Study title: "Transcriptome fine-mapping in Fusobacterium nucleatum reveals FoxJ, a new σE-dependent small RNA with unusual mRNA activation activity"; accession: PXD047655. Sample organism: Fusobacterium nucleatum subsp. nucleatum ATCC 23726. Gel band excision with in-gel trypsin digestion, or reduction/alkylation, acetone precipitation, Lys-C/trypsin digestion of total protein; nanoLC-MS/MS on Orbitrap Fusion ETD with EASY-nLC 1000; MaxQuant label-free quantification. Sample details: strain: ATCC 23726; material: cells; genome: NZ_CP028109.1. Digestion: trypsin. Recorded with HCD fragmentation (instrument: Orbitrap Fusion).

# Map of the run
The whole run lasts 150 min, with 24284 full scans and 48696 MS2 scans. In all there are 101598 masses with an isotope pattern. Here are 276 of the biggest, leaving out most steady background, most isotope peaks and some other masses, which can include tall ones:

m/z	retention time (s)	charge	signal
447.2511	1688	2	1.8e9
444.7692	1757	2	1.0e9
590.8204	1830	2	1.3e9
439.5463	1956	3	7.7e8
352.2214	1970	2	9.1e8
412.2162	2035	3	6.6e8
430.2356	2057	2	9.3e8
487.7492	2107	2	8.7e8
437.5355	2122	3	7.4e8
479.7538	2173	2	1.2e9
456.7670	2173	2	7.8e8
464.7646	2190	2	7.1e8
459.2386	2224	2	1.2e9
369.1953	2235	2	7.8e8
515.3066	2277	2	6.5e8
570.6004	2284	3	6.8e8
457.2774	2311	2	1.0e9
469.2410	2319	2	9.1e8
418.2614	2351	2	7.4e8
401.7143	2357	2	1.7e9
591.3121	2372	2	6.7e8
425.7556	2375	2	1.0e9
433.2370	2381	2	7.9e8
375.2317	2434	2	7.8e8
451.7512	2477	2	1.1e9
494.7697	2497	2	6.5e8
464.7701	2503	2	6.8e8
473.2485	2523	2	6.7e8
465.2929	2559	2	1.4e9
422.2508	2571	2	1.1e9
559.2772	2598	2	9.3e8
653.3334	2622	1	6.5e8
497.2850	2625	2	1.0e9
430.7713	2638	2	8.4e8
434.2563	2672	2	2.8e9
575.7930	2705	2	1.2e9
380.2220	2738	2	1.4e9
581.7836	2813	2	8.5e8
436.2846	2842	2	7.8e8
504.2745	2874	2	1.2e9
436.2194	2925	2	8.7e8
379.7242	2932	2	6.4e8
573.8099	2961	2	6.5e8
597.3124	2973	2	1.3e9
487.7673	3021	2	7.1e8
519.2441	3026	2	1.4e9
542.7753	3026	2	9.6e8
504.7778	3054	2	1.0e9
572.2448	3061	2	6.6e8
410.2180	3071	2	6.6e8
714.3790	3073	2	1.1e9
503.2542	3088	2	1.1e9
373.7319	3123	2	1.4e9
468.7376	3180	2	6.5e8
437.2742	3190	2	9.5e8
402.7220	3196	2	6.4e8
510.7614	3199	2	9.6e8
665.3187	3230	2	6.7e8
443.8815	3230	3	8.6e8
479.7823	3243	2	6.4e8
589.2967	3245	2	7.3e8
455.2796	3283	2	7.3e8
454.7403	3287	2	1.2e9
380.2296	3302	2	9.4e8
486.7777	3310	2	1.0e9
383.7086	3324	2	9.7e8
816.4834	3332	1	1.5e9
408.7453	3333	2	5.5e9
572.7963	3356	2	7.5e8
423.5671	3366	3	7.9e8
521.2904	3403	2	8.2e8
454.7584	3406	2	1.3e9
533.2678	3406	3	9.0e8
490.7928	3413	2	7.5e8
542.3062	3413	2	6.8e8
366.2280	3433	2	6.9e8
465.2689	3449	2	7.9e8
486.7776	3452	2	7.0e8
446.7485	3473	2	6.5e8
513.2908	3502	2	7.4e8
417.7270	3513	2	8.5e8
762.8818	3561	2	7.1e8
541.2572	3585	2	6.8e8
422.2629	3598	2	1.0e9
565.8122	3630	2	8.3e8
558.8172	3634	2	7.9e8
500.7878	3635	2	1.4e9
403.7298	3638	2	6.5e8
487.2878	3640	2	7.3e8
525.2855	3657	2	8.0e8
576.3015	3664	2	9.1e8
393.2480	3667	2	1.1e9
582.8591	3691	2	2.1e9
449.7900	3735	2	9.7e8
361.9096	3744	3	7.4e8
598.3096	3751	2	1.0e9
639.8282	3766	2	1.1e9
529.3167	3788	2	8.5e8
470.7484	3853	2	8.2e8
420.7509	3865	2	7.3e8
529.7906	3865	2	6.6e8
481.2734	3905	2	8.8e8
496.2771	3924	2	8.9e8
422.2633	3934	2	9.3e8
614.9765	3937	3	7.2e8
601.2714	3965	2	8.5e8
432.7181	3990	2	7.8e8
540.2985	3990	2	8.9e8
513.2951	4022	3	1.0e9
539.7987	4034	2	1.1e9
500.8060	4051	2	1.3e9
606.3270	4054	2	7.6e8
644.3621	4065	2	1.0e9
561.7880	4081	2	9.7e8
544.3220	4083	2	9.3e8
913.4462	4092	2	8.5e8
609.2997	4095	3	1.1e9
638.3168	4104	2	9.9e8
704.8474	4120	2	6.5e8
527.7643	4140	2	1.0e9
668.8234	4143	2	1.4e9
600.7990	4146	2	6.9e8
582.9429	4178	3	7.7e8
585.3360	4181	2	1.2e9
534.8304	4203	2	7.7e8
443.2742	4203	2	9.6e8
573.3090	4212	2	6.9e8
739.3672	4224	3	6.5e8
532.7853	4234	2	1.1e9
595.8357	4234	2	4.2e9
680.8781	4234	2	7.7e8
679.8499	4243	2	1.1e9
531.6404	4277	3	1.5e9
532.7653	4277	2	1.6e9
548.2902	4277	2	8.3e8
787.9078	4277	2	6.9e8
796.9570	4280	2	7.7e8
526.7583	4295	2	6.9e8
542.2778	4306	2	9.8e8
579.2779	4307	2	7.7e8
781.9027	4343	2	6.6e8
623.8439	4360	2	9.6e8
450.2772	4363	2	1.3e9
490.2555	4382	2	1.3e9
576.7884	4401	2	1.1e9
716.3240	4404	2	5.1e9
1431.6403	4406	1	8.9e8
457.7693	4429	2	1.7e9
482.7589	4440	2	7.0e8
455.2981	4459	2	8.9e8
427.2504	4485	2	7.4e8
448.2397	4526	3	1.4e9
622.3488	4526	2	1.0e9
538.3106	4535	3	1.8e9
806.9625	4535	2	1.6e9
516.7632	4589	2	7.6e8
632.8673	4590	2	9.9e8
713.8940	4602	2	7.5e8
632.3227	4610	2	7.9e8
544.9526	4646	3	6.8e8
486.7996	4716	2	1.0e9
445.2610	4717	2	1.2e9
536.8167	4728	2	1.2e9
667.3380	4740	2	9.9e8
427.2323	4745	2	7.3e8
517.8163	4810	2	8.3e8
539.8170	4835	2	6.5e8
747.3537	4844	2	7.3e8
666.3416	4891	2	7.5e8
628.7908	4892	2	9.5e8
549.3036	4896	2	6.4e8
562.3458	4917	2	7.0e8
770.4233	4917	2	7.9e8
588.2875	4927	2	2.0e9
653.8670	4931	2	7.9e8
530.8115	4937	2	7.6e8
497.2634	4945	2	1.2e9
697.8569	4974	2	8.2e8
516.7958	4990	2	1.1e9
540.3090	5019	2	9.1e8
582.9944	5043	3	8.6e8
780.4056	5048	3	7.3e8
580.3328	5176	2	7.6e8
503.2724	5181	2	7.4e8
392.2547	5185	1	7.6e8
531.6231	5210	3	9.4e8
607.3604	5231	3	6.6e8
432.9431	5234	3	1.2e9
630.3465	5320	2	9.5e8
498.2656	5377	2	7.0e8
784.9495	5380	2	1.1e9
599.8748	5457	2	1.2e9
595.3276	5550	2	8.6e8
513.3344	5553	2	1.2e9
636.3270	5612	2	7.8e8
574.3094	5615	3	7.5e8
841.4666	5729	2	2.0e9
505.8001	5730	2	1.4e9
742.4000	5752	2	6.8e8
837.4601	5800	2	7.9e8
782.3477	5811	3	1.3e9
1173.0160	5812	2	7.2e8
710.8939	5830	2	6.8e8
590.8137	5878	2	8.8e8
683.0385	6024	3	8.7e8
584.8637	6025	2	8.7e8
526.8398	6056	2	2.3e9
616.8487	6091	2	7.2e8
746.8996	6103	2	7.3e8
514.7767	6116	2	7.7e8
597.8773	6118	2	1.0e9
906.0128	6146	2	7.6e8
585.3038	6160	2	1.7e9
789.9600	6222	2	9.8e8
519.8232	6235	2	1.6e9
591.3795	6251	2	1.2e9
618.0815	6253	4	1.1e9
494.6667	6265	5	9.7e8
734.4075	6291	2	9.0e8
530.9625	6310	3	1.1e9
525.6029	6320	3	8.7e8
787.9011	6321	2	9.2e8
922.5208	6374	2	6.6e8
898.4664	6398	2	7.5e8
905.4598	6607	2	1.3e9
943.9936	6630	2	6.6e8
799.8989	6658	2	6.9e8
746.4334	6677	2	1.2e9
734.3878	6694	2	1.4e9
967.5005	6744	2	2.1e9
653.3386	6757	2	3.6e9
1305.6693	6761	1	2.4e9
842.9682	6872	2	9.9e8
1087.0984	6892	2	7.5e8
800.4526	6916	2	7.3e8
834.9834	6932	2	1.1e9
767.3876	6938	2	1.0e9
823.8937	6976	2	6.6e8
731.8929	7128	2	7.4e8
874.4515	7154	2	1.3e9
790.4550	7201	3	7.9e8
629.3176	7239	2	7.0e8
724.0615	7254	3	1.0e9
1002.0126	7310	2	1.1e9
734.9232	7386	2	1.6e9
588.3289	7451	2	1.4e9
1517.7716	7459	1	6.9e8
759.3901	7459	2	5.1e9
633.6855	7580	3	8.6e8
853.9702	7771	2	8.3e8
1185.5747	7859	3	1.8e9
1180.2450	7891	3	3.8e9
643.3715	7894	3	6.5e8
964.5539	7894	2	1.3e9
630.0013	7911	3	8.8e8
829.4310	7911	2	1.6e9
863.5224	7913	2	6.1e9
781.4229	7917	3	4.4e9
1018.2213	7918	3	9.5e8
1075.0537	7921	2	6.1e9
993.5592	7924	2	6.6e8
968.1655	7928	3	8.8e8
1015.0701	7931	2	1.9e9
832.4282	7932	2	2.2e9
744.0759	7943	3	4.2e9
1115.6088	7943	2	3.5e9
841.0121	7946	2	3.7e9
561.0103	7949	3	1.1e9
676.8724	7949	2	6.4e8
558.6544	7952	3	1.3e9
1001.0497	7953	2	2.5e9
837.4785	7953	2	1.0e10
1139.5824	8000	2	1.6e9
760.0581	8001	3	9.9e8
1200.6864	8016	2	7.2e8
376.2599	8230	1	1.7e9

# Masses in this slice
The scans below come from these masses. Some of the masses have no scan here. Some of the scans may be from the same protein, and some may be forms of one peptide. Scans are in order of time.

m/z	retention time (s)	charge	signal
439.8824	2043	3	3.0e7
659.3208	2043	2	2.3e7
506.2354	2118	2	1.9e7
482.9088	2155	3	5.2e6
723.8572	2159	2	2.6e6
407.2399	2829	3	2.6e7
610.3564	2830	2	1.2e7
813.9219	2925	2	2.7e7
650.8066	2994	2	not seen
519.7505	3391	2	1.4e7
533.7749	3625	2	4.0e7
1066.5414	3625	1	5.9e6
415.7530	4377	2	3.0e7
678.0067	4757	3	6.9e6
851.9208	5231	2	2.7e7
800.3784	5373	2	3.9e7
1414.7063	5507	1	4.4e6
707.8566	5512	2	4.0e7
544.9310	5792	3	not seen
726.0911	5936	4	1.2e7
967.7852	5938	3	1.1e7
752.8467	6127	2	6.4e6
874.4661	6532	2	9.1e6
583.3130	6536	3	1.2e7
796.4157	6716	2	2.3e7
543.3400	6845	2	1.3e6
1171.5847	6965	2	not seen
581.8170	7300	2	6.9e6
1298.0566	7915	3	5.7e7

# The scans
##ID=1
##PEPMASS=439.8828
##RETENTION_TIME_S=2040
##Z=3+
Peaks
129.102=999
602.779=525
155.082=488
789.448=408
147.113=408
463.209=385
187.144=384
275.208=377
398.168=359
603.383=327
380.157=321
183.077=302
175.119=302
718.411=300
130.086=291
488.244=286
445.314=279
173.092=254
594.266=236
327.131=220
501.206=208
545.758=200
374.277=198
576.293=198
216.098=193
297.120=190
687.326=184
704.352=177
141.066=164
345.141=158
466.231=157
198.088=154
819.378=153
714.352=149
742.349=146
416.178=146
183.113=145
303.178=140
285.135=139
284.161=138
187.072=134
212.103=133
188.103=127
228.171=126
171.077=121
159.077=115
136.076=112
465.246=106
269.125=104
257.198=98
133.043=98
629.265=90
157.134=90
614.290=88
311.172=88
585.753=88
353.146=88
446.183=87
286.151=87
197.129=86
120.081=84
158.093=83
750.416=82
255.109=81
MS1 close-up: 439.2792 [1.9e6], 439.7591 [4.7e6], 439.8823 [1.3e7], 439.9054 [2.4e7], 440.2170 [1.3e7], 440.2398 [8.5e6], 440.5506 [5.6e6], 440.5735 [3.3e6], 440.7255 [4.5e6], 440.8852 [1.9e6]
Fragment annotation:
y1 +R	175.119
y2 +Q	303.178
y3 +C[Carbamidomethyl]	463.209
y4 +L	576.293
y5 +Q	704.352
y6 +D	819.378
y7++ +R	488.244
y8++ +D	545.758
y9++ +N	602.779
b5	614.290
b6 +Q	742.349
y1-NH3	158.093
y2-NH3	286.151
y3-NH3	446.183
y5-NH3	687.326
y9-NH3++	594.266
a6	714.352
internal NDRD	501.206
Imm-C(cam)	133.043
Proposed peptide: LNDRDQLC[Carbamidomethyl]QR
Reliability: 0.99
Protein: Phosphoribosylaminoimidazole-succinocarboxamide synthase (purC, Q8REV1)
Another precursor seems to contribute: EANTIADGTAVKK (3+), giving y1 147.113, y2 275.208, y3 374.277, b4 416.178, y4 445.314, y6 603.383, y7 718.411, y8 789.448

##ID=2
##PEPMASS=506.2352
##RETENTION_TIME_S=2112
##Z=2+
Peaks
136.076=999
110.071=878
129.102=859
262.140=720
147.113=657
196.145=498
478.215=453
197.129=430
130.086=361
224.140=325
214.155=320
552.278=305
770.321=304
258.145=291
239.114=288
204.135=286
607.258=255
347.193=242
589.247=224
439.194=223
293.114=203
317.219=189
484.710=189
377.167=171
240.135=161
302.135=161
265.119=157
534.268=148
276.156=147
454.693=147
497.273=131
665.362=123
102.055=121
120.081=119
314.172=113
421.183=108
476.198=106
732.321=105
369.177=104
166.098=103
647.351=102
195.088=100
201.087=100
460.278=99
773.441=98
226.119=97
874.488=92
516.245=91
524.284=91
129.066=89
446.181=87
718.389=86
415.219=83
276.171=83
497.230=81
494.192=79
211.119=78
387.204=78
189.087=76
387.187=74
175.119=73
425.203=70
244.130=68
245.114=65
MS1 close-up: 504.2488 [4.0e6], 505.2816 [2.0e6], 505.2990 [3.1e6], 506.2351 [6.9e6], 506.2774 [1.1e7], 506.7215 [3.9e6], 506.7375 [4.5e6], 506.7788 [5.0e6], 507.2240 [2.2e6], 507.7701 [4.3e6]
Fragment annotation:
y1 +K	147.113
y2 +D	262.140
y3 +D	377.167
y4 +T	478.215
y5 +E	607.258
y6 +Y	770.321
y1-H2O	129.102
y1-NH3	130.086
y2-H2O	244.130
y2-NH3	245.114
y5-H2O	589.247
b2-H2O	224.140
b3-H2O	387.204
b4-H2O	516.245
b6-H2O	732.321
a2	214.155
prec-H2O++	497.230
Imm-E	102.055
Imm-Y	136.076
Proposed peptide: QLYETDDK
Reliability: 0.99
Protein: Phosphoribosylaminoimidazole-succinocarboxamide synthase (purC, Q8REV1)
Another precursor seems to contribute: HTAEIIAEK (2+), giving b2 239.114, y2 276.156, y3 347.193, b4 439.194, y4 460.278, b5 552.278, b6 665.362, y7 773.441, y8 874.488

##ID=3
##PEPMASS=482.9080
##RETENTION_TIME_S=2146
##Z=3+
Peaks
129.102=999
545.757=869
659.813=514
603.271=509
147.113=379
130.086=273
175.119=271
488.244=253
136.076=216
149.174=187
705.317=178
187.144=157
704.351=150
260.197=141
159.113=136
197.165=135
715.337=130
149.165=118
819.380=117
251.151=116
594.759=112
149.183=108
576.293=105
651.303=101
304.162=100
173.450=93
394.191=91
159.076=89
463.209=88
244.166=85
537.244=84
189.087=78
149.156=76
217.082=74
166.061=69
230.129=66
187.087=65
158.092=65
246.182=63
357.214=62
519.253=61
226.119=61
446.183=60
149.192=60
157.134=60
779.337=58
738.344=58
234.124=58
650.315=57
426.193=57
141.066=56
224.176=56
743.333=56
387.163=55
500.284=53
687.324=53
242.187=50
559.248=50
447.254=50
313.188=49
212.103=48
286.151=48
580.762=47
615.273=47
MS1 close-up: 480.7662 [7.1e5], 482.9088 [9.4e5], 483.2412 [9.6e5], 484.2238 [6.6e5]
Compared with scan 1, the neutral mass is about 129.08 Da heavier. Shared peaks include scan 1's y1, y3, y4, y5, y6, y7++ and y8++.
Fragment annotation:
y1 +R	175.119
y3 +C[Carbamidomethyl]Q	463.209
y4 +L	576.293
y5 +Q	704.351
y6 +D	819.380
y7++ +R	488.244
y8++ +D	545.757
y9++ +N[Deamidated]	603.271
y10++ +L	659.813
b2 +KL	242.187
b3 +N[Deamidated]	357.214
y1-NH3	158.092
y2-NH3	286.151
y3-NH3	446.183
y5-NH3	687.324
y8-NH3++	537.244
y9-NH3++	594.759
y10-NH3++	651.303
b2-H2O	224.176
internal N[Deamidated]DR	387.163
Proposed peptide: KLN[Deamidated]DRDQLC[Carbamidomethyl]QR
Reliability: 0.99
Protein: Phosphoribosylaminoimidazole-succinocarboxamide synthase (purC, Q8REV1)

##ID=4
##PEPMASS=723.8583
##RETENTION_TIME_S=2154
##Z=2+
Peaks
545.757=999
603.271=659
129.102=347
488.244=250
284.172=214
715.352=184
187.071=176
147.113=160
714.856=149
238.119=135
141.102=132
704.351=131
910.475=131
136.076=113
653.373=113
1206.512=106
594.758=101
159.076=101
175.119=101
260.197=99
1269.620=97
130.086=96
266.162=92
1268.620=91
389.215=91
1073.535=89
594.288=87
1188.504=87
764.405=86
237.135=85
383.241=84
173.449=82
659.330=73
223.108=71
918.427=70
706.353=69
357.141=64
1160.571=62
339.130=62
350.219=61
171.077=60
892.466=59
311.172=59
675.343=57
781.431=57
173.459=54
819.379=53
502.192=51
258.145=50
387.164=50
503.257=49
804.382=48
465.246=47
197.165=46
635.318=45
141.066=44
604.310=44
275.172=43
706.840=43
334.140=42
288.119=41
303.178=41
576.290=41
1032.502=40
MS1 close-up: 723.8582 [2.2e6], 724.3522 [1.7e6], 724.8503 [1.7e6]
Same neutral mass as scan 3, at another charge and at about the same time. Shared peaks include that scan's y1, y4, y5, y6, y7++, y8++ and y9++.
Fragment annotation:
y1 +R	175.119
y2 +Q	303.178
y4 +LC[Carbamidomethyl]	576.290
y5 +Q	704.351
y6 +D	819.379
y7++ +R	488.244
y8++ +D	545.757
y9++ +N[Deamidated]	603.271
y9-NH3	1188.504
y9-NH3++	594.758
prec-H2O++	714.856
prec-NH3++	715.352
internal N[Deamidated]DR	387.164
internal N[Deamidated]DRD	502.192
Proposed peptide: KLN[Deamidated]DRDQLC[Carbamidomethyl]QR
Reliability: 0.99
Protein: Phosphoribosylaminoimidazole-succinocarboxamide synthase (purC, Q8REV1)

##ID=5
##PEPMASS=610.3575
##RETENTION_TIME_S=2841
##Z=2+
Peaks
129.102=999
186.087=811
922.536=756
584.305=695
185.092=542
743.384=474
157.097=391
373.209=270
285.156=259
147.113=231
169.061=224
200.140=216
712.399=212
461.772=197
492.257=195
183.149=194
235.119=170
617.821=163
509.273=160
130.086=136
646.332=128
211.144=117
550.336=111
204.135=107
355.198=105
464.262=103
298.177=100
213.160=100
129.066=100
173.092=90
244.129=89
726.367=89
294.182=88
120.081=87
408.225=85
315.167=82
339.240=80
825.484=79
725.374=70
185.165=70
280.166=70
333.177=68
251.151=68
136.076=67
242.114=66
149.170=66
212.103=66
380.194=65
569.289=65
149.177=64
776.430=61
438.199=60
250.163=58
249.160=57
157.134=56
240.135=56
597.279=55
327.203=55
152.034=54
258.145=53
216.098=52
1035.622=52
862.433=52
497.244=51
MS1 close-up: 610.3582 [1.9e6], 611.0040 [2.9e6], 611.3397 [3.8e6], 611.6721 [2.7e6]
Fragment annotation:
y1 +K	147.113
y3 +PE	373.209
y5 +PN	584.305
y6 +K	712.399
y7 +I	825.484
y8 +P	922.536
y8++	461.772
y9 +I	1035.622
b2 +SP	185.092
b3 +I	298.177
y1-H2O	129.102
y1-NH3	130.086
y2-H2O	258.145
y3-H2O	355.198
b3-H2O	280.166
a2	157.097
internal PIK	339.240
internal PNPE	438.199
internal PIKPN	550.336
Proposed peptide: SPIPIKPNPEK
Reliability: 0.99
Protein: Molybdate ABC transporter substrate-binding protein (HMPREF0397_0574, D5RBI9)
Another precursor seems to contribute: GQVLAKPGSIHPHTNFK (3+), giving b2 186.087, b3 285.156, y2 294.182, y3 408.225, y4 509.273, y5 646.332, y6 743.384

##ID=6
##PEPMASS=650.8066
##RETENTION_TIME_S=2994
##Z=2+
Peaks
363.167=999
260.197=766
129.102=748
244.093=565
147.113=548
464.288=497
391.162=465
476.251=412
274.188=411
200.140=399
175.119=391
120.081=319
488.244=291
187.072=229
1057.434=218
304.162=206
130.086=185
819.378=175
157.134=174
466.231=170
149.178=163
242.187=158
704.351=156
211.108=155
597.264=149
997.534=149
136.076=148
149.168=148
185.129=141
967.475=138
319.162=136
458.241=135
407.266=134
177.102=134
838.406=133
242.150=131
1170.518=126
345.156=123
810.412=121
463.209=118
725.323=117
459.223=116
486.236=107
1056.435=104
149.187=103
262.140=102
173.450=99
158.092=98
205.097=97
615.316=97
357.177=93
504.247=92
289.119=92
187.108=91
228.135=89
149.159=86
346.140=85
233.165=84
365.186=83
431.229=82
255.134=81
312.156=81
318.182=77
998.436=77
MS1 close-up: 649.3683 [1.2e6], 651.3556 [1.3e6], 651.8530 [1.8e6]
Against scan 1, the neutral mass is about 17.03 Da lighter. The peaks in common include scan 1's y1, y3, y5, y6 and y7++. Moved by the same mass: scan 1's b5 to 597.264, b6 to 725.323.
Fragment annotation:
y1 +R	175.119
y3 +C[Carbamidomethyl]Q	463.209
y5 +QL	704.351
y6 +D	819.378
y7++ +R	488.244
b2 +LN[Ammonia-loss]	211.108
b5 +DRD	597.264
b6 +Q	725.323
b6++	363.167
b7 +L	838.406
b8 +C[Carbamidomethyl]	998.436
y1-NH3	158.092
a7	810.412
internal DQL	357.177
Proposed peptide: LN[Ammonia-loss]DRDQLC[Carbamidomethyl]QR
Reliability: 0.70
Protein: Phosphoribosylaminoimidazole-succinocarboxamide synthase (purC, Q8REV1), if the peptide is right

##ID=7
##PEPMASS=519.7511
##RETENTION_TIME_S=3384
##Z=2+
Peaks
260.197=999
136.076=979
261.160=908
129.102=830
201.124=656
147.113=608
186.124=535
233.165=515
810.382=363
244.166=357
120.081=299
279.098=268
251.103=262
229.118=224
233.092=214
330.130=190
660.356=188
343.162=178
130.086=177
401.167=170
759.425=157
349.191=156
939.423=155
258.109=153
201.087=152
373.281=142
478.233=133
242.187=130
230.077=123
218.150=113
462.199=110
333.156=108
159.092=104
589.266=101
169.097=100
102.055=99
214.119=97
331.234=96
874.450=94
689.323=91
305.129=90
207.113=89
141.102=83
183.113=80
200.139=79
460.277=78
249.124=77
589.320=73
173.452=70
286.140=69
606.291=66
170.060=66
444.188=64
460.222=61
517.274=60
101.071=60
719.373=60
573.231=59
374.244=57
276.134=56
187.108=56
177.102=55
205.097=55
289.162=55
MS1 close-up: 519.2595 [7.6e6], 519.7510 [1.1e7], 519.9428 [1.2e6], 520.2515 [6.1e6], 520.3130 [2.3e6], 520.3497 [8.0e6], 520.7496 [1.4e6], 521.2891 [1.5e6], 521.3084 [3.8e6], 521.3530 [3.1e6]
Fragment annotation:
y1 +K	147.113
y2 +A	218.150
y3 +M	349.191
y4 +E	478.233
y5 +Q	606.291
y7 +GF	810.382
y8 +E	939.423
b2 +VE	229.118
b3 +G	286.140
y1-H2O	129.102
y1-NH3	130.086
y2-H2O	200.139
y4-H2O	460.222
y5-NH3	589.266
a2	201.124
internal GFQ	333.156
internal EGFQ	462.199
Imm-Q	101.071
Imm-E	102.055
Imm-F	120.081
Proposed peptide: VEGFQEMAK
Reliability: 0.99
Protein: Molybdate ABC transporter substrate-binding protein (HMPREF0397_0574, D5RBI9)

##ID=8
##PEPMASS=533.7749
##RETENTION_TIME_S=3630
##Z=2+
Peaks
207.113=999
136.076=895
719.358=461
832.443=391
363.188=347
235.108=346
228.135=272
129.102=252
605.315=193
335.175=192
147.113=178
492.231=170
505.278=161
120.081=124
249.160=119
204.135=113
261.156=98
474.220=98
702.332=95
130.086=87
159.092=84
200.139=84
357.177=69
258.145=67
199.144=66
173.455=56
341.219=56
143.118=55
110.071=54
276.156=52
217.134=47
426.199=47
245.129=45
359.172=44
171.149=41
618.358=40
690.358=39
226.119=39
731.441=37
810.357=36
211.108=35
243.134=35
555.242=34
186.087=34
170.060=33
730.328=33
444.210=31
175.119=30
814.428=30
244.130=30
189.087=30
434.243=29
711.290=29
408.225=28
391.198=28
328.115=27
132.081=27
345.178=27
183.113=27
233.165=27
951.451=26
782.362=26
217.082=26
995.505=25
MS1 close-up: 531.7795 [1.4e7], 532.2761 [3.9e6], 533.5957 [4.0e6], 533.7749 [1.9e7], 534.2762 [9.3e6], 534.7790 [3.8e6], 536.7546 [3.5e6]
Fragment annotation:
y1 +K	147.113
y2 +E	276.156
y3 +S	363.188
y4 +E	492.231
y5 +L	605.315
y6 +N	719.358
y7 +I	832.443
y8 +Y	995.505
b2 +AY	235.108
y1-H2O	129.102
y1-NH3	130.086
y2-H2O	258.145
y3-H2O	345.178
y4-H2O	474.220
y6-NH3	702.332
y7-H2O	814.428
a2	207.113
internal ES-CO	189.087
internal IN-CO	200.139
internal ES	217.082
internal IN	228.135
internal LE	243.134
internal INL	341.219
internal NLE	357.177
internal YIN	391.198
internal NLES	444.210
Imm-Y	136.076
Proposed peptide: AYINLESEK
Reliability: 0.99
Protein: Molybdate ABC transporter substrate-binding protein (HMPREF0397_0574, D5RBI9)

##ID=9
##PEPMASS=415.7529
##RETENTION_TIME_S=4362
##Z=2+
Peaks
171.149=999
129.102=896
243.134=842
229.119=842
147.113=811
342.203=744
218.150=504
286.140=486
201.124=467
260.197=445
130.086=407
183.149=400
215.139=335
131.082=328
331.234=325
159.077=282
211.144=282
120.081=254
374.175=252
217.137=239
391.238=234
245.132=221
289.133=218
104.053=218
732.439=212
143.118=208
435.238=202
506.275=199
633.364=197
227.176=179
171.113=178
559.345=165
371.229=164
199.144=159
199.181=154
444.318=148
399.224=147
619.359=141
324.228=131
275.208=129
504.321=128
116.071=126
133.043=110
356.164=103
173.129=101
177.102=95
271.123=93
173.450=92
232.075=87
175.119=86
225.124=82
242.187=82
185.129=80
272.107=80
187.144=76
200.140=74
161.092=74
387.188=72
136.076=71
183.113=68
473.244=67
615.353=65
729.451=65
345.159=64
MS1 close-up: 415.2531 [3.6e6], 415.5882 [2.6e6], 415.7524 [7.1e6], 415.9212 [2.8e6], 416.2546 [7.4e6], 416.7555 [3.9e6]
Fragment annotation:
y1 +K	147.113
y2 +A	218.150
y3 +L	331.234
y4 +I	444.318
y5 +D	559.345
y7 +GL	729.451
b2 +TG	159.077
b4 +LD	387.188
y1-H2O	129.102
y1-NH3	130.086
y2-H2O	200.140
y2-NH3	201.124
a2	131.082
internal GLD	286.140
internal LDI	342.203
internal GLDI	399.224
Proposed peptide: TGLDILAK
Reliability: 0.99
Protein: Molybdate ABC transporter substrate-binding protein (HMPREF0397_0574, D5RBI9)

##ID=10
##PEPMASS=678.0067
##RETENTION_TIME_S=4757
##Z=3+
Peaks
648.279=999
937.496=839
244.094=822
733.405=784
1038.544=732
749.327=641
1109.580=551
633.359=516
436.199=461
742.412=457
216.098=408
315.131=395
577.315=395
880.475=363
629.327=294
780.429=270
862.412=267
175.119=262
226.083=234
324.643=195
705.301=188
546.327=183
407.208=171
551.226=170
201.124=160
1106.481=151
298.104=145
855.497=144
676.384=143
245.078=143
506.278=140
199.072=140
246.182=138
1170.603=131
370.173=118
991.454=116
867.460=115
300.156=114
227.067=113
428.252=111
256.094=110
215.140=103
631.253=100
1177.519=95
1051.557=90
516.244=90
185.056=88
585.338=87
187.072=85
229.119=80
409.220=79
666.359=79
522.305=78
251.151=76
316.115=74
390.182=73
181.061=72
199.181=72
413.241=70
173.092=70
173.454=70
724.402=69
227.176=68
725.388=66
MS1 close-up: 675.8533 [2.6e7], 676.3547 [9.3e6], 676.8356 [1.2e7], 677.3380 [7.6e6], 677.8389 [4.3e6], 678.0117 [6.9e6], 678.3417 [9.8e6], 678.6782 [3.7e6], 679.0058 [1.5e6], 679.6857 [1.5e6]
Fragment annotation:
y1 +R	175.119
y3 +TC[Carbamidomethyl]	436.199
y4 +D	551.226
y5 +P	648.279
y5++	324.643
y6 +T	749.327
y7 +I	862.412
y8 +E	991.454
y9 +D	1106.481
y10 +A	1177.519
b5	516.244
b6 +I	629.327
b7 +L	742.412
b8 +L	855.497
b8++	428.252
b11 +ADE	1170.603
y5-NH3	631.253
b2-NH3	185.056
b4-NH3	370.173
b7-H2O	724.402
b7-NH3	725.388
internal ADE-H2O	298.104
internal GEI	300.156
internal ADE	316.115
internal GEIL	413.241
Proposed peptide: NSKGEILLADEITPDTC[Carbamidomethyl]R
Reliability: 0.99
Protein: Phosphoribosylaminoimidazole-succinocarboxamide synthase (purC, Q8REV1)
Another precursor seems to contribute: SGLGTLHLTGNNSFSGGSVVK (3+), giving y2 246.182, y6 546.327, y7 633.359, b7 666.359, y8 780.429, y9 867.460, b11 1051.557

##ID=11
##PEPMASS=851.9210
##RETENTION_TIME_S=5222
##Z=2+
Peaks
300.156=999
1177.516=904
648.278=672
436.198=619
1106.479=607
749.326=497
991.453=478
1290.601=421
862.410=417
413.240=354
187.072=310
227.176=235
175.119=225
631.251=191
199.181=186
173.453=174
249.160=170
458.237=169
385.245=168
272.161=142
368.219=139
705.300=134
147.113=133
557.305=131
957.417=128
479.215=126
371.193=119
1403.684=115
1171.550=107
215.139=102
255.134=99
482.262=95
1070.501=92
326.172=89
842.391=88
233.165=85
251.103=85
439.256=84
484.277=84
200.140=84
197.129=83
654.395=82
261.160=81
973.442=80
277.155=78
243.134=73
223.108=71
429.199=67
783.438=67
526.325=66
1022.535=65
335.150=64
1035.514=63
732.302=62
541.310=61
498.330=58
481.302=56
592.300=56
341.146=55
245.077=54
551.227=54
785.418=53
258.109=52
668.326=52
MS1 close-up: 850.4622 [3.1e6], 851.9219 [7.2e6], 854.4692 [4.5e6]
Against scan 10, the neutral mass is about 329.17 Da lighter. The peaks in common include that scan's y3, y4, y5, y6, y7, y8, y9 and y10. Shifted by that mass: that scan's b5 to 187.072 (b2 here), b6 to 300.156 (b3 here), b7 to 413.240 (b4 here), b8 to 526.325 (b5 here).
Fragment annotation:
y1 +R	175.119
y2 +C[Carbamidomethyl]	335.150
y3 +T	436.198
y4 +D	551.227
y5 +P	648.278
y6 +T	749.326
y7 +I	862.410
y8 +E	991.453
y9 +D	1106.479
y10 +A	1177.516
y11 +L	1290.601
y12 +L	1403.684
b2 +GE	187.072
b3 +I	300.156
b4 +L	413.240
b5 +L	526.325
y5-NH3	631.251
y6-NH3	732.302
y8-H2O	973.442
a3	272.161
a4	385.245
a5	498.330
internal IT-H2O	197.129
internal IL-CO	199.181
internal IT	215.139
internal IL	227.176
internal EI	243.134
internal DE	245.077
internal LADE	429.199
Proposed peptide: GEILLADEITPDTC[Carbamidomethyl]R
Reliability: 0.99
Protein: Phosphoribosylaminoimidazole-succinocarboxamide synthase (purC, Q8REV1)

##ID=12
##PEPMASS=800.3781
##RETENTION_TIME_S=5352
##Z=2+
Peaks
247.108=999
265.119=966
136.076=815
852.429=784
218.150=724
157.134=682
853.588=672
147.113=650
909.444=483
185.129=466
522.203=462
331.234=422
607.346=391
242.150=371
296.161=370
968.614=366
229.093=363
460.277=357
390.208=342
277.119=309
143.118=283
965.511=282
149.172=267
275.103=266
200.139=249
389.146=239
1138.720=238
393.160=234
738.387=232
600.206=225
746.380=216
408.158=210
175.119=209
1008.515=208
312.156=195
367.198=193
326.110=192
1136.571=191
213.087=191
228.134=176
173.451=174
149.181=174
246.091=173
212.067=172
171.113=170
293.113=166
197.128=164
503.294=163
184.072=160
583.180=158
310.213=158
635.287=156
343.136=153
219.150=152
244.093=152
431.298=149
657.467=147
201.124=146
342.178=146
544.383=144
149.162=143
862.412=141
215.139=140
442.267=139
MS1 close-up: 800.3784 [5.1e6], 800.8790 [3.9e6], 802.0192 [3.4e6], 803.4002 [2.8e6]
Fragment annotation:
y1 +K	147.113
y2 +A	218.150
y3 +I	331.234
y4 +E	460.277
y5 +F	607.346
y6 +M	738.387
y7 +N	852.429
y8 +I	965.511
b2 +EY	293.113
y2-H2O	200.139
y2-NH3	201.124
y4-H2O	442.267
b2-H2O	275.103
b3-H2O	389.146
a2	265.119
internal NNI	342.178
internal NNN	343.136
internal NMF	393.160
internal MFE	408.158
internal NMFE	522.203
Imm-Y	136.076
Proposed peptide: EYNNNINMFEIAK
Reliability: 0.99
Protein: Threonine--tRNA ligase (thrS, D5RAL9)

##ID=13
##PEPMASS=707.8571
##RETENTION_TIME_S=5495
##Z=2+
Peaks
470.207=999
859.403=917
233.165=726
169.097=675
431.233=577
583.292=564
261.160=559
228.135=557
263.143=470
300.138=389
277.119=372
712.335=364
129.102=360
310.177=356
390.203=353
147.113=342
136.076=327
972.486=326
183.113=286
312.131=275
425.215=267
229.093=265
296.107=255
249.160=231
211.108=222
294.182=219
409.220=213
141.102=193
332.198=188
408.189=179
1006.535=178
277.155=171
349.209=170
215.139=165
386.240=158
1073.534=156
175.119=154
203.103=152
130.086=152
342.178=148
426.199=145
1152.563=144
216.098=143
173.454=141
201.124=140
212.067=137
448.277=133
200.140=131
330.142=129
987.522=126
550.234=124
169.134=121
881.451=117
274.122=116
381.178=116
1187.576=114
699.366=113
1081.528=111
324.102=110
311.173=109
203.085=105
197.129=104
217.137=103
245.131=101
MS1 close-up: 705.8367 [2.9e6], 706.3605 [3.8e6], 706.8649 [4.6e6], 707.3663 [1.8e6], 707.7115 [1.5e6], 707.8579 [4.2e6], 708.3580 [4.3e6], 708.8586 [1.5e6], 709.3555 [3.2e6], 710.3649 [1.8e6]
Fragment annotation:
y1 +K	147.113
y2 +Y	310.177
y3 +C[Carbamidomethyl]	470.207
y4 +I	583.292
y5 +E	712.335
y6 +F	859.403
y7 +I	972.486
y8 +T	1073.534
y9 +N	1187.576
b2 +IN	228.135
b3 +N	342.178
y1-H2O	129.102
y1-NH3	130.086
b2-NH3	211.108
b4-H2O	425.215
b4-NH3	426.199
a2	200.140
internal NNT-H2O	312.131
internal NNT	330.142
internal IFE	390.203
internal FEIC[Carbamidomethyl]	550.234
Imm-Y	136.076
Proposed peptide: INNTIFEIC[Carbamidomethyl]YK
Reliability: 0.99
Protein: a variant or close relative of Phosphoribosylaminoimidazole-succinocarboxamide synthase (purC, Q8REV1)

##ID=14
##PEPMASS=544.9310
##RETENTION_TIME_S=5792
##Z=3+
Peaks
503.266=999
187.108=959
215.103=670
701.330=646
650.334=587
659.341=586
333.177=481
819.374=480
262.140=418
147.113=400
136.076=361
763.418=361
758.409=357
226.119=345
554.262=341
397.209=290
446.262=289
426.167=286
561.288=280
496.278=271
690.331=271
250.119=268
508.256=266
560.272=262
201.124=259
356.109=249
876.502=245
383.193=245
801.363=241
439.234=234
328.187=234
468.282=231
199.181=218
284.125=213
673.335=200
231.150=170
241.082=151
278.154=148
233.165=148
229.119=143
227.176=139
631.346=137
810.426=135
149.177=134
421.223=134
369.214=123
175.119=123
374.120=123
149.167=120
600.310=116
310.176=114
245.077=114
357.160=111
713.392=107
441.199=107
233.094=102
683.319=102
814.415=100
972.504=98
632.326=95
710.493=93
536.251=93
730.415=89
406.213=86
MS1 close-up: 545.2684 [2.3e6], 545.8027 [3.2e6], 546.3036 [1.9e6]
Fragment annotation:
y1 +K	147.113
y2 +D	262.140
y3 +A	333.177
y4 +L	446.262
y5 +D	561.288
y6 +E	690.331
y7 +E	819.374
b3 +KFY	439.234
b4 +D	554.262
b5 +F	701.330
b6 +I	814.415
y7-H2O	801.363
b3-H2O	421.223
b4-H2O	536.251
b5-H2O	683.319
a5	673.335
internal EED-H2O	356.109
internal EED	374.120
internal FYD	426.167
Imm-Y	136.076
Proposed peptide: KFYDFIEEDLADK
Reliability: 0.99
Protein: Molybdate ABC transporter substrate-binding protein (HMPREF0397_0574, D5RBI9)

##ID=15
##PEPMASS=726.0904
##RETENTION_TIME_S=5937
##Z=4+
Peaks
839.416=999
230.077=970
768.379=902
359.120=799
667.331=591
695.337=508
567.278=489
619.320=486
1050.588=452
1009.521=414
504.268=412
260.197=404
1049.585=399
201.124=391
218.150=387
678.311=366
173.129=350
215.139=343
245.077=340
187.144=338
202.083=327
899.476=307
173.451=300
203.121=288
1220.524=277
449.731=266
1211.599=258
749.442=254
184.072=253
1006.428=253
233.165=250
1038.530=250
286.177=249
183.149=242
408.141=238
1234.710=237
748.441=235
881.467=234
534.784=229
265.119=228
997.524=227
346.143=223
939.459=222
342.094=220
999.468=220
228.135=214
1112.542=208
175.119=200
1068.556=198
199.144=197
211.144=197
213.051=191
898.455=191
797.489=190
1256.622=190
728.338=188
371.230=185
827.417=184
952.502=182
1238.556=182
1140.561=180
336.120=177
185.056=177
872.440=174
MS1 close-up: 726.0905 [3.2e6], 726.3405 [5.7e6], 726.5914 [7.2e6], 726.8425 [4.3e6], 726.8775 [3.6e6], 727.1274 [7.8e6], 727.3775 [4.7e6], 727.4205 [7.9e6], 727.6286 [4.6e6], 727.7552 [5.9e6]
Fragment annotation:
y2 +LK	260.197
y4 +DE	504.268
y5 +Y	667.331
y6 +T	768.379
y7 +A	839.416
y8 +L	952.502
y9 +G	1009.521
y10 +M	1140.561
y11 +A	1211.599
b2 +ND	230.077
b3 +E	359.120
y3-H2O	371.230
b2-NH3	213.051
b3-NH3	342.094
a2	202.083
internal LAT	286.177
internal YGD	336.120
internal DEY	408.141
Proposed peptide: NDEYGDPLINDHHAVAMGLATYDELK
Reliability: 0.90
Protein: Phosphoribosylaminoimidazole-succinocarboxamide synthase (purC, Q8REV1)

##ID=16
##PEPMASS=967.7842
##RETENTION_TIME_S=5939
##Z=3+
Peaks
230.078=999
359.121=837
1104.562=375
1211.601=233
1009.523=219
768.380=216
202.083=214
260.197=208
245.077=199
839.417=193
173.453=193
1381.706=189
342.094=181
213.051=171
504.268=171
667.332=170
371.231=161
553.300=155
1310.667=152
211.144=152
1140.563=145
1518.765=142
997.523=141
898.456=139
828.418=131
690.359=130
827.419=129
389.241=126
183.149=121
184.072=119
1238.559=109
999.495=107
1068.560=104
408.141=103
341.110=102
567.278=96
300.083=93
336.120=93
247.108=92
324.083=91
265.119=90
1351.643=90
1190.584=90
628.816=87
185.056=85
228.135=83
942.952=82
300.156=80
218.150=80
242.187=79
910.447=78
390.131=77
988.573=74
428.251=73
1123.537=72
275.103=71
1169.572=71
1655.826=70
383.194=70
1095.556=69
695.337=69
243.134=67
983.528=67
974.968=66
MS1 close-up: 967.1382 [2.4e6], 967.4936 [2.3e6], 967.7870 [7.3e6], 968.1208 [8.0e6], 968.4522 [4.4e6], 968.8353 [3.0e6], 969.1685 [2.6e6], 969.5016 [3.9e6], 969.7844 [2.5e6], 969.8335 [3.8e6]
Same neutral mass as scan 15, at another charge and at about the same time. The peaks in common include scan 15's y2, y4, y5, y6, y7, y9, y10 and y11.
Fragment annotation:
y2 +LK	260.197
y3 +E	389.241
y4 +D	504.268
y5 +Y	667.332
y6 +T	768.380
y7 +A	839.417
y9 +GL	1009.523
y10 +M	1140.563
y11 +A	1211.601
y12 +V	1310.667
y13 +A	1381.706
y14 +H	1518.765
y15 +H	1655.826
y15++	828.418
y17++ +ND	942.952
y18++ +I	999.495
y20++ +PL	1104.562
y22++ +GD	1190.584
b2 +ND	230.078
b3 +E	359.121
y2-H2O	242.187
y3-H2O	371.231
y10-NH3	1123.537
y20-H2O++	1095.556
b2-NH3	213.051
b3-H2O	341.110
b3-NH3	342.094
a2	202.083
internal PL-CO	183.149
internal PL	211.144
internal IN	228.135
internal EL	243.134
internal DE	245.077
internal TY-H2O	247.108
internal TY	265.119
internal YGD	336.120
internal GDPL	383.194
internal DEY-H2O	390.131
internal DEY	408.141
internal PLIND	553.300
internal PLINDH	690.359
Proposed peptide: NDEYGDPLINDHHAVAMGLATYDELK
Reliability: 0.99
Protein: Phosphoribosylaminoimidazole-succinocarboxamide synthase (purC, Q8REV1)

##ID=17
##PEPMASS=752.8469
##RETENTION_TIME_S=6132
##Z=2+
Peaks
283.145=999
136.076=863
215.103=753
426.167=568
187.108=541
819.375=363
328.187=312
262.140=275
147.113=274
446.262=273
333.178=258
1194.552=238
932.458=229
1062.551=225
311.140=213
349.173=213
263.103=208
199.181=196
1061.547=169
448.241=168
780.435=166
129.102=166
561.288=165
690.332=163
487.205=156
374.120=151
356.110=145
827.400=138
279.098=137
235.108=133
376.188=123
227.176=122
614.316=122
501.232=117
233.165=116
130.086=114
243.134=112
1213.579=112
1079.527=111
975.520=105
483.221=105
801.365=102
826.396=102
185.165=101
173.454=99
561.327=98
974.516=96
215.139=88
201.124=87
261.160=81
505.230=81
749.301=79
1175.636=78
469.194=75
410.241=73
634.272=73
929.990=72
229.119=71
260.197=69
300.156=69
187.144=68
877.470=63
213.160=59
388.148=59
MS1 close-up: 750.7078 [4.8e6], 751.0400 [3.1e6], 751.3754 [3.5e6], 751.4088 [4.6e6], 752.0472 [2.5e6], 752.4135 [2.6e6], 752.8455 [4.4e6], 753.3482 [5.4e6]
Compared with scan 14, the neutral mass is about 128.09 Da lighter. The peaks in common include scan 14's y1, y2, y3, y4, y5, y6 and y7. Shifted by that mass: that scan's b3 to 311.140 (b2 here), b4 to 426.167 (b3 here).
Fragment annotation:
y1 +K	147.113
y2 +D	262.140
y3 +A	333.178
y4 +L	446.262
y5 +D	561.288
y6 +E	690.332
y7 +E	819.375
y8 +I	932.458
y9 +F	1079.527
y10 +D	1194.552
b2 +FY	311.140
b3 +D	426.167
y1-H2O	129.102
y1-NH3	130.086
y7-H2O	801.365
a2	283.145
internal DL-CO	201.124
internal IE-CO	215.139
internal DL	229.119
internal FI-CO	233.165
internal DF-CO	235.108
internal IE	243.134
internal FI	261.160
internal DF	263.103
internal YD	279.098
internal DLA	300.156
internal EED-H2O	356.110
internal EED	374.120
internal DFI	376.188
internal IEED	487.205
internal DFIE	505.230
Imm-Y	136.076
Proposed peptide: FYDFIEEDLADK
Reliability: 0.99
Protein: Molybdate ABC transporter substrate-binding protein (HMPREF0397_0574, D5RBI9)
Another precursor seems to contribute: DVLLSGGDALLVSDK (2+), giving b2 215.103, b3 328.187, y3 349.173, y4 448.241, y5 561.327, y10 974.516, y11 1061.547

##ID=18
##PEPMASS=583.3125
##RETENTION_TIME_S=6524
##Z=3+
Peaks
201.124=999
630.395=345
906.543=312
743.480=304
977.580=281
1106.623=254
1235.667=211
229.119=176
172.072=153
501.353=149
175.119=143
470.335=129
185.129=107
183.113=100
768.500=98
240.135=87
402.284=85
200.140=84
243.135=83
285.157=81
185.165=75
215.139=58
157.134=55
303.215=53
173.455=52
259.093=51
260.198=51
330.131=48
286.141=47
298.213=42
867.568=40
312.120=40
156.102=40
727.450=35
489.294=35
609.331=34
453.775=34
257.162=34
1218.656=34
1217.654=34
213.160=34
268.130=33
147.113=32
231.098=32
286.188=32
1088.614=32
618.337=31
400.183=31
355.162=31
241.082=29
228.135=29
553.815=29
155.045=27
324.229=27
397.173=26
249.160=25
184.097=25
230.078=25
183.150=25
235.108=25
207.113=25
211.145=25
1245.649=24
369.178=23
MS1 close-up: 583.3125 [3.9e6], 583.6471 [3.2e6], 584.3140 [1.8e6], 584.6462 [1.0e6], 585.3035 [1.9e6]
Fragment annotation:
y1 +R	175.119
y2 +K	303.215
y3 +V	402.284
y4 +V	501.353
y5 +E	630.395
y6 +I	743.480
y7 +Y	906.543
y7++	453.775
y8 +A	977.580
y8++	489.294
y9 +E	1106.623
y9++	553.815
y10 +E	1235.667
y10++	618.337
b2 +DL	229.119
b3 +G	286.141
b4 +N	400.183
y2-NH3	286.188
y9-H2O	1088.614
y10-H2O	1217.654
y10-H2O++	609.331
b3-H2O	268.130
a2	201.124
internal GN	172.072
internal NI-CO	200.140
internal AY-CO	207.113
internal IE-CO	215.139
internal NI	228.135
internal EE-CO	231.098
internal AY	235.108
internal EE-H2O	241.082
internal IE	243.135
internal EE	259.093
internal LGN	285.157
internal EEA-H2O	312.120
internal EEA	330.131
y10-H2O isotope	1218.656
Proposed peptide: DLGNIEEAYIEVVKR
Reliability: 0.99
Protein: Phosphoribosylaminoimidazole-succinocarboxamide synthase (purC, Q8REV1)

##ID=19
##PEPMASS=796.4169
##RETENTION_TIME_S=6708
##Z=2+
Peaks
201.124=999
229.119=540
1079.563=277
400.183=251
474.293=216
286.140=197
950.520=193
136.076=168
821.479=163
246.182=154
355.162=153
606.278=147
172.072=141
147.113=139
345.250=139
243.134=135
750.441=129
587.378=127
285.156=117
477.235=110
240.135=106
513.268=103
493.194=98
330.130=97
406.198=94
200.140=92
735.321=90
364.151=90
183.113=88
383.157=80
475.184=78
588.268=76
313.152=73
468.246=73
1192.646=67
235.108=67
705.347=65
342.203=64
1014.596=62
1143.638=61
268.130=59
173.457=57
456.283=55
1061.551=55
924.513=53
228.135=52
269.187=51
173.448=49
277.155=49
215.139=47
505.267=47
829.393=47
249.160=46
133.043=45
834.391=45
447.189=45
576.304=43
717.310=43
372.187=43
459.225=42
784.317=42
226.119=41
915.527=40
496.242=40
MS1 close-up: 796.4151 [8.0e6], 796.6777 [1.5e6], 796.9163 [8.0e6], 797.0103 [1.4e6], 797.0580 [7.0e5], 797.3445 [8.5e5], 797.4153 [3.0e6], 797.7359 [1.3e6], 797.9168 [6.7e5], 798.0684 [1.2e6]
Against scan 18, the neutral mass is about 156.10 Da lighter. Recurring here: that scan's b2, b3 and b4. Shifted by that mass: scan 18's y2 to 147.113 (y1 here), y3 to 246.182 (y2 here), y4 to 345.250 (y3 here), y5 to 474.293 (y4 here), y6 to 587.378 (y5 here).
Fragment annotation:
y1 +K	147.113
y2 +V	246.182
y3 +V	345.250
y4 +E	474.293
y5 +I	587.378
y6 +Y	750.441
y7 +A	821.479
y8 +E	950.520
y9 +E	1079.563
y10 +I	1192.646
b2 +DL	229.119
b3 +G	286.140
b4 +N	400.183
b5 +I	513.268
y4-H2O	456.283
y9-H2O	1061.551
b3-H2O	268.130
b4-NH3	383.157
b5-NH3	496.242
a2	201.124
a4	372.187
internal GN	172.072
internal NI-CO	200.140
internal IE-CO	215.139
internal NI	228.135
internal AY	235.108
internal IE	243.134
internal YI-CO	249.160
internal YI	277.155
internal LGN	285.156
internal EEA	330.130
internal IEV	342.203
internal EAY	364.151
internal YIE	406.198
internal EAYI	477.235
internal EEAY	493.194
internal YIEV	505.267
Imm-Y	136.076
Proposed peptide: DLGNIEEAYIEVVK
Reliability: 0.99
Protein: Phosphoribosylaminoimidazole-succinocarboxamide synthase (purC, Q8REV1)

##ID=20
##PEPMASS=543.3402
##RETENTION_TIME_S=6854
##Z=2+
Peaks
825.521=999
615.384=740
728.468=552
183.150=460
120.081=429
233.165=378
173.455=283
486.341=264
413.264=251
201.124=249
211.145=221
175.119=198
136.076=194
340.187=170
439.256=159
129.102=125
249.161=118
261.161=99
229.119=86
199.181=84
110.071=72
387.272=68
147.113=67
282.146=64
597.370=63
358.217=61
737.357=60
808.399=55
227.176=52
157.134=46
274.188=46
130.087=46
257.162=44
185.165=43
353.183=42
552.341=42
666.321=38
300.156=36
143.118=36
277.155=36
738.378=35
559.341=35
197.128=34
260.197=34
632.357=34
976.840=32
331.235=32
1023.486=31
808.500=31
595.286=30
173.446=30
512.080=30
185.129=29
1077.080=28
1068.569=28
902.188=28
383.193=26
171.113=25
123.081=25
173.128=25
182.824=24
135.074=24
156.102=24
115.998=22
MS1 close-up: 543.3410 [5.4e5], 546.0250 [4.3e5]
Fragment annotation:
y1 +R	175.119
y2 +V	274.188
y3 +I	387.272
y4 +V	486.341
y5 +E	615.384
y6 +L	728.468
y7 +P	825.521
y7++	413.264
b2 +IF	261.161
b3 +P	358.217
y2-NH3	257.162
y5-H2O	597.370
y7-NH3	808.500
a2	233.165
internal PL-CO	183.150
internal EV-CO	201.124
internal PL	211.145
internal EV	229.119
internal PLE	340.187
internal PLEV	439.256
internal PLEVI	552.341
Imm-F	120.081
Proposed peptide: IFPLEVIVR
Reliability: 0.99
Protein: Phosphoribosylaminoimidazole-succinocarboxamide synthase (purC, Q8REV1)

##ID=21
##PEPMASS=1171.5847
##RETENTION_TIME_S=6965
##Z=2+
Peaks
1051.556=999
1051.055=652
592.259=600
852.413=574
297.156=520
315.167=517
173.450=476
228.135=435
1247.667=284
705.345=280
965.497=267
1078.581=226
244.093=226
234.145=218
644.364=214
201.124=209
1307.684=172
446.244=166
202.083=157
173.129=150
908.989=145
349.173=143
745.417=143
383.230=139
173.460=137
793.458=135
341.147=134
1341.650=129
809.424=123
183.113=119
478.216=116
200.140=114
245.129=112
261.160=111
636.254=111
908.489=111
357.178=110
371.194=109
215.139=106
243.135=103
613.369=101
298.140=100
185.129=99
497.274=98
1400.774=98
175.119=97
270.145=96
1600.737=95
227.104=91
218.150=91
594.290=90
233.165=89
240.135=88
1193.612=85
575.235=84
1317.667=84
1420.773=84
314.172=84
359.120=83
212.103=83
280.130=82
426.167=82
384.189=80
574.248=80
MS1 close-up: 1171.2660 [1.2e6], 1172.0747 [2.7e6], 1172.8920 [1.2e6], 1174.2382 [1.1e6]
Fragment annotation:
y2 +SK	234.145
y3 +D	349.173
y4 +E	478.216
y5 +N	592.259
y6 +I	705.345
y7 +F	852.413
y8 +I	965.497
y9 +I	1078.581
y10 +D	1193.612
y13 +EDY	1600.737
b2 +LN	228.135
b3 +S	315.167
y5-H2O	574.248
y5-NH3	575.235
b3-H2O	297.156
b3-NH3	298.140
a2	200.140
internal INE	357.178
internal NED	359.120
Proposed peptide: LNSLNSIEDYDIIFINEDSK
Reliability: 0.90
Protein: Molybdate ABC transporter substrate-binding protein (HMPREF0397_0574, D5RBI9)

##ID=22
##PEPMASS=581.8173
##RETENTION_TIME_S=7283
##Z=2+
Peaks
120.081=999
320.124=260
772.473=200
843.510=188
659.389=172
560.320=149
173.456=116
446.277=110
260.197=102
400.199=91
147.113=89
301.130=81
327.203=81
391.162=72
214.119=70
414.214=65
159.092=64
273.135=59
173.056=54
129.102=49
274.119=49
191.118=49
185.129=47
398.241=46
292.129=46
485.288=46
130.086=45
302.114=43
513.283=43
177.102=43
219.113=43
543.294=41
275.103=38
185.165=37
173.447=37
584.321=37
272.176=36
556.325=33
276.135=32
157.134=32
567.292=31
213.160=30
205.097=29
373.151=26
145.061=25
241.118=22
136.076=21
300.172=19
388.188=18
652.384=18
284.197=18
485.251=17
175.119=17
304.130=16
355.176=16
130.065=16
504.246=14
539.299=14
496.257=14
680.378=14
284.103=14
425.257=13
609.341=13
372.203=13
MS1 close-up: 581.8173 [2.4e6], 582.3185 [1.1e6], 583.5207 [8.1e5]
Fragment annotation:
y1 +K	147.113
y2 +L	260.197
y3 +W	446.277
y4 +N	560.320
y5 +V	659.389
y6 +L	772.473
y7 +A	843.510
b2 +DG	173.056
b3 +F	320.124
b4 +A	391.162
b5 +L	504.246
y1-H2O	129.102
y1-NH3	130.086
y4-NH3	543.294
b3-H2O	302.114
b4-H2O	373.151
a2	145.061
a3	292.129
internal AL-CO	157.134
internal GF-CO	177.102
internal AL	185.129
internal LV-CO	185.165
internal FA-CO	191.118
internal GF	205.097
internal LV	213.160
internal VN	214.119
internal FA	219.113
internal WL-CO	272.176
internal NW-CO	273.135
internal GFA	276.135
internal ALV	284.197
internal WL	300.172
internal NW	301.130
internal LVN	327.203
internal ALVN	398.241
internal VNW	400.199
internal NWL	414.214
internal LVNW	513.283
Imm-F	120.081
Imm-W	159.092
Proposed peptide: DGFALVNWLK
Reliability: 0.50
Runners-up: DGFALVNWIK, probability 0.50
Mass alone cannot separate the I and L versions.
Protein: 3-deoxy-D-manno-octulosonate 8-phosphate phosphatase, YrbI family (kdsC, D5RAY2)

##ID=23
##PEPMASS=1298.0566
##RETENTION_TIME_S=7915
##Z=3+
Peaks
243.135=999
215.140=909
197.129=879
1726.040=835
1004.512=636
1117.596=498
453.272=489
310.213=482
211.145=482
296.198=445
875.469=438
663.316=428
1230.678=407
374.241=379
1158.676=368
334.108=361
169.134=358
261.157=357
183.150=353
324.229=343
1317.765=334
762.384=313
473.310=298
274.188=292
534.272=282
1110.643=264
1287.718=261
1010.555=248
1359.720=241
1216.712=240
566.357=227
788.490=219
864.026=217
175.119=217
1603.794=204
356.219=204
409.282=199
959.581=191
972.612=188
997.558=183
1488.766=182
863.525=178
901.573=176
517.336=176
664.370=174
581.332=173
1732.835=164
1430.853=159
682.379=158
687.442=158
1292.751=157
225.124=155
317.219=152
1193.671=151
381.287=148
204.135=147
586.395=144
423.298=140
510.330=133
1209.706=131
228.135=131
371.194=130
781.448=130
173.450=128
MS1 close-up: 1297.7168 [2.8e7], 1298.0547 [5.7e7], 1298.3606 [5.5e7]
Fragment annotation: -
Proposed peptide: not identified

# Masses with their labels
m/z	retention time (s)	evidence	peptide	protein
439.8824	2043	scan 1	LNDRDQLC[Carbamidomethyl]QR	purC
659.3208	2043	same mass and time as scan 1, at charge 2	LNDRDQLC[Carbamidomethyl]QR	purC
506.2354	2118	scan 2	QLYETDDK	purC
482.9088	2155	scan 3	KLN[Deamidated]DRDQLC[Carbamidomethyl]QR	purC
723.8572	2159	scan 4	KLN[Deamidated]DRDQLC[Carbamidomethyl]QR	purC
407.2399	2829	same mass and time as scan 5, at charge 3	SPIPIKPNPEK	Molybdate ABC transporter substrate-binding protein (D5RBI9)
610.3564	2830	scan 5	SPIPIKPNPEK	Molybdate ABC transporter substrate-binding protein (D5RBI9)
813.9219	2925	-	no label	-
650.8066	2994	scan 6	LN[Ammonia-loss]DRDQLC[Carbamidomethyl]QR (uncertain)	purC, if the peptide is right
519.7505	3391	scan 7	VEGFQEMAK	Molybdate ABC transporter substrate-binding protein (D5RBI9)
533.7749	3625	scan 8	AYINLESEK	Molybdate ABC transporter substrate-binding protein (D5RBI9)
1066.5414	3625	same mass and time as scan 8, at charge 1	AYINLESEK	Molybdate ABC transporter substrate-binding protein (D5RBI9)
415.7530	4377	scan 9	TGLDILAK	Molybdate ABC transporter substrate-binding protein (D5RBI9)
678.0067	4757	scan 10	NSKGEILLADEITPDTC[Carbamidomethyl]R	purC
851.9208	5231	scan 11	GEILLADEITPDTC[Carbamidomethyl]R	purC
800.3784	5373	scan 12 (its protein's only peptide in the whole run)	EYNNNINMFEIAK	thrS (rests on one peptide)
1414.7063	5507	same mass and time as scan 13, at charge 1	INNTIFEIC[Carbamidomethyl]YK	a variant or close relative of purC
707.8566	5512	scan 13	INNTIFEIC[Carbamidomethyl]YK	a variant or close relative of purC
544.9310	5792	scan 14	KFYDFIEEDLADK	Molybdate ABC transporter substrate-binding protein (D5RBI9)
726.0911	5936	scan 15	NDEYGDPLINDHHAVAMGLATYDELK	purC
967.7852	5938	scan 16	NDEYGDPLINDHHAVAMGLATYDELK	purC
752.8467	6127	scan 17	FYDFIEEDLADK	Molybdate ABC transporter substrate-binding protein (D5RBI9)
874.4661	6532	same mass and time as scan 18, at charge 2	DLGNIEEAYIEVVKR	purC
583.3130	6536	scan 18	DLGNIEEAYIEVVKR	purC
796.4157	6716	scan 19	DLGNIEEAYIEVVK	purC
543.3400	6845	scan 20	IFPLEVIVR	purC
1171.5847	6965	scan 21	LNSLNSIEDYDIIFINEDSK	Molybdate ABC transporter substrate-binding protein (D5RBI9)
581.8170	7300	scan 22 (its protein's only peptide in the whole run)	DGFALVNWLK (I or L uncertain)	kdsC (rests on one peptide)
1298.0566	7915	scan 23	no label	-

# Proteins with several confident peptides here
- Scans 1, 2, 3, 4, 10, 11, 13, 15, 16, 18, 19 and 20: 10 peptides of Phosphoribosylaminoimidazole-succinocarboxamide synthase (purC, Q8REV1) or of its close relatives. Scan 6 may belong here too.
- Scans 5, 7, 8, 9, 14, 17 and 21: 7 peptides of Molybdate ABC transporter substrate-binding protein (HMPREF0397_0574, D5RBI9). These scans cover residues 61-80, 130-146, 201-209 and 213-236 of its 243 residues.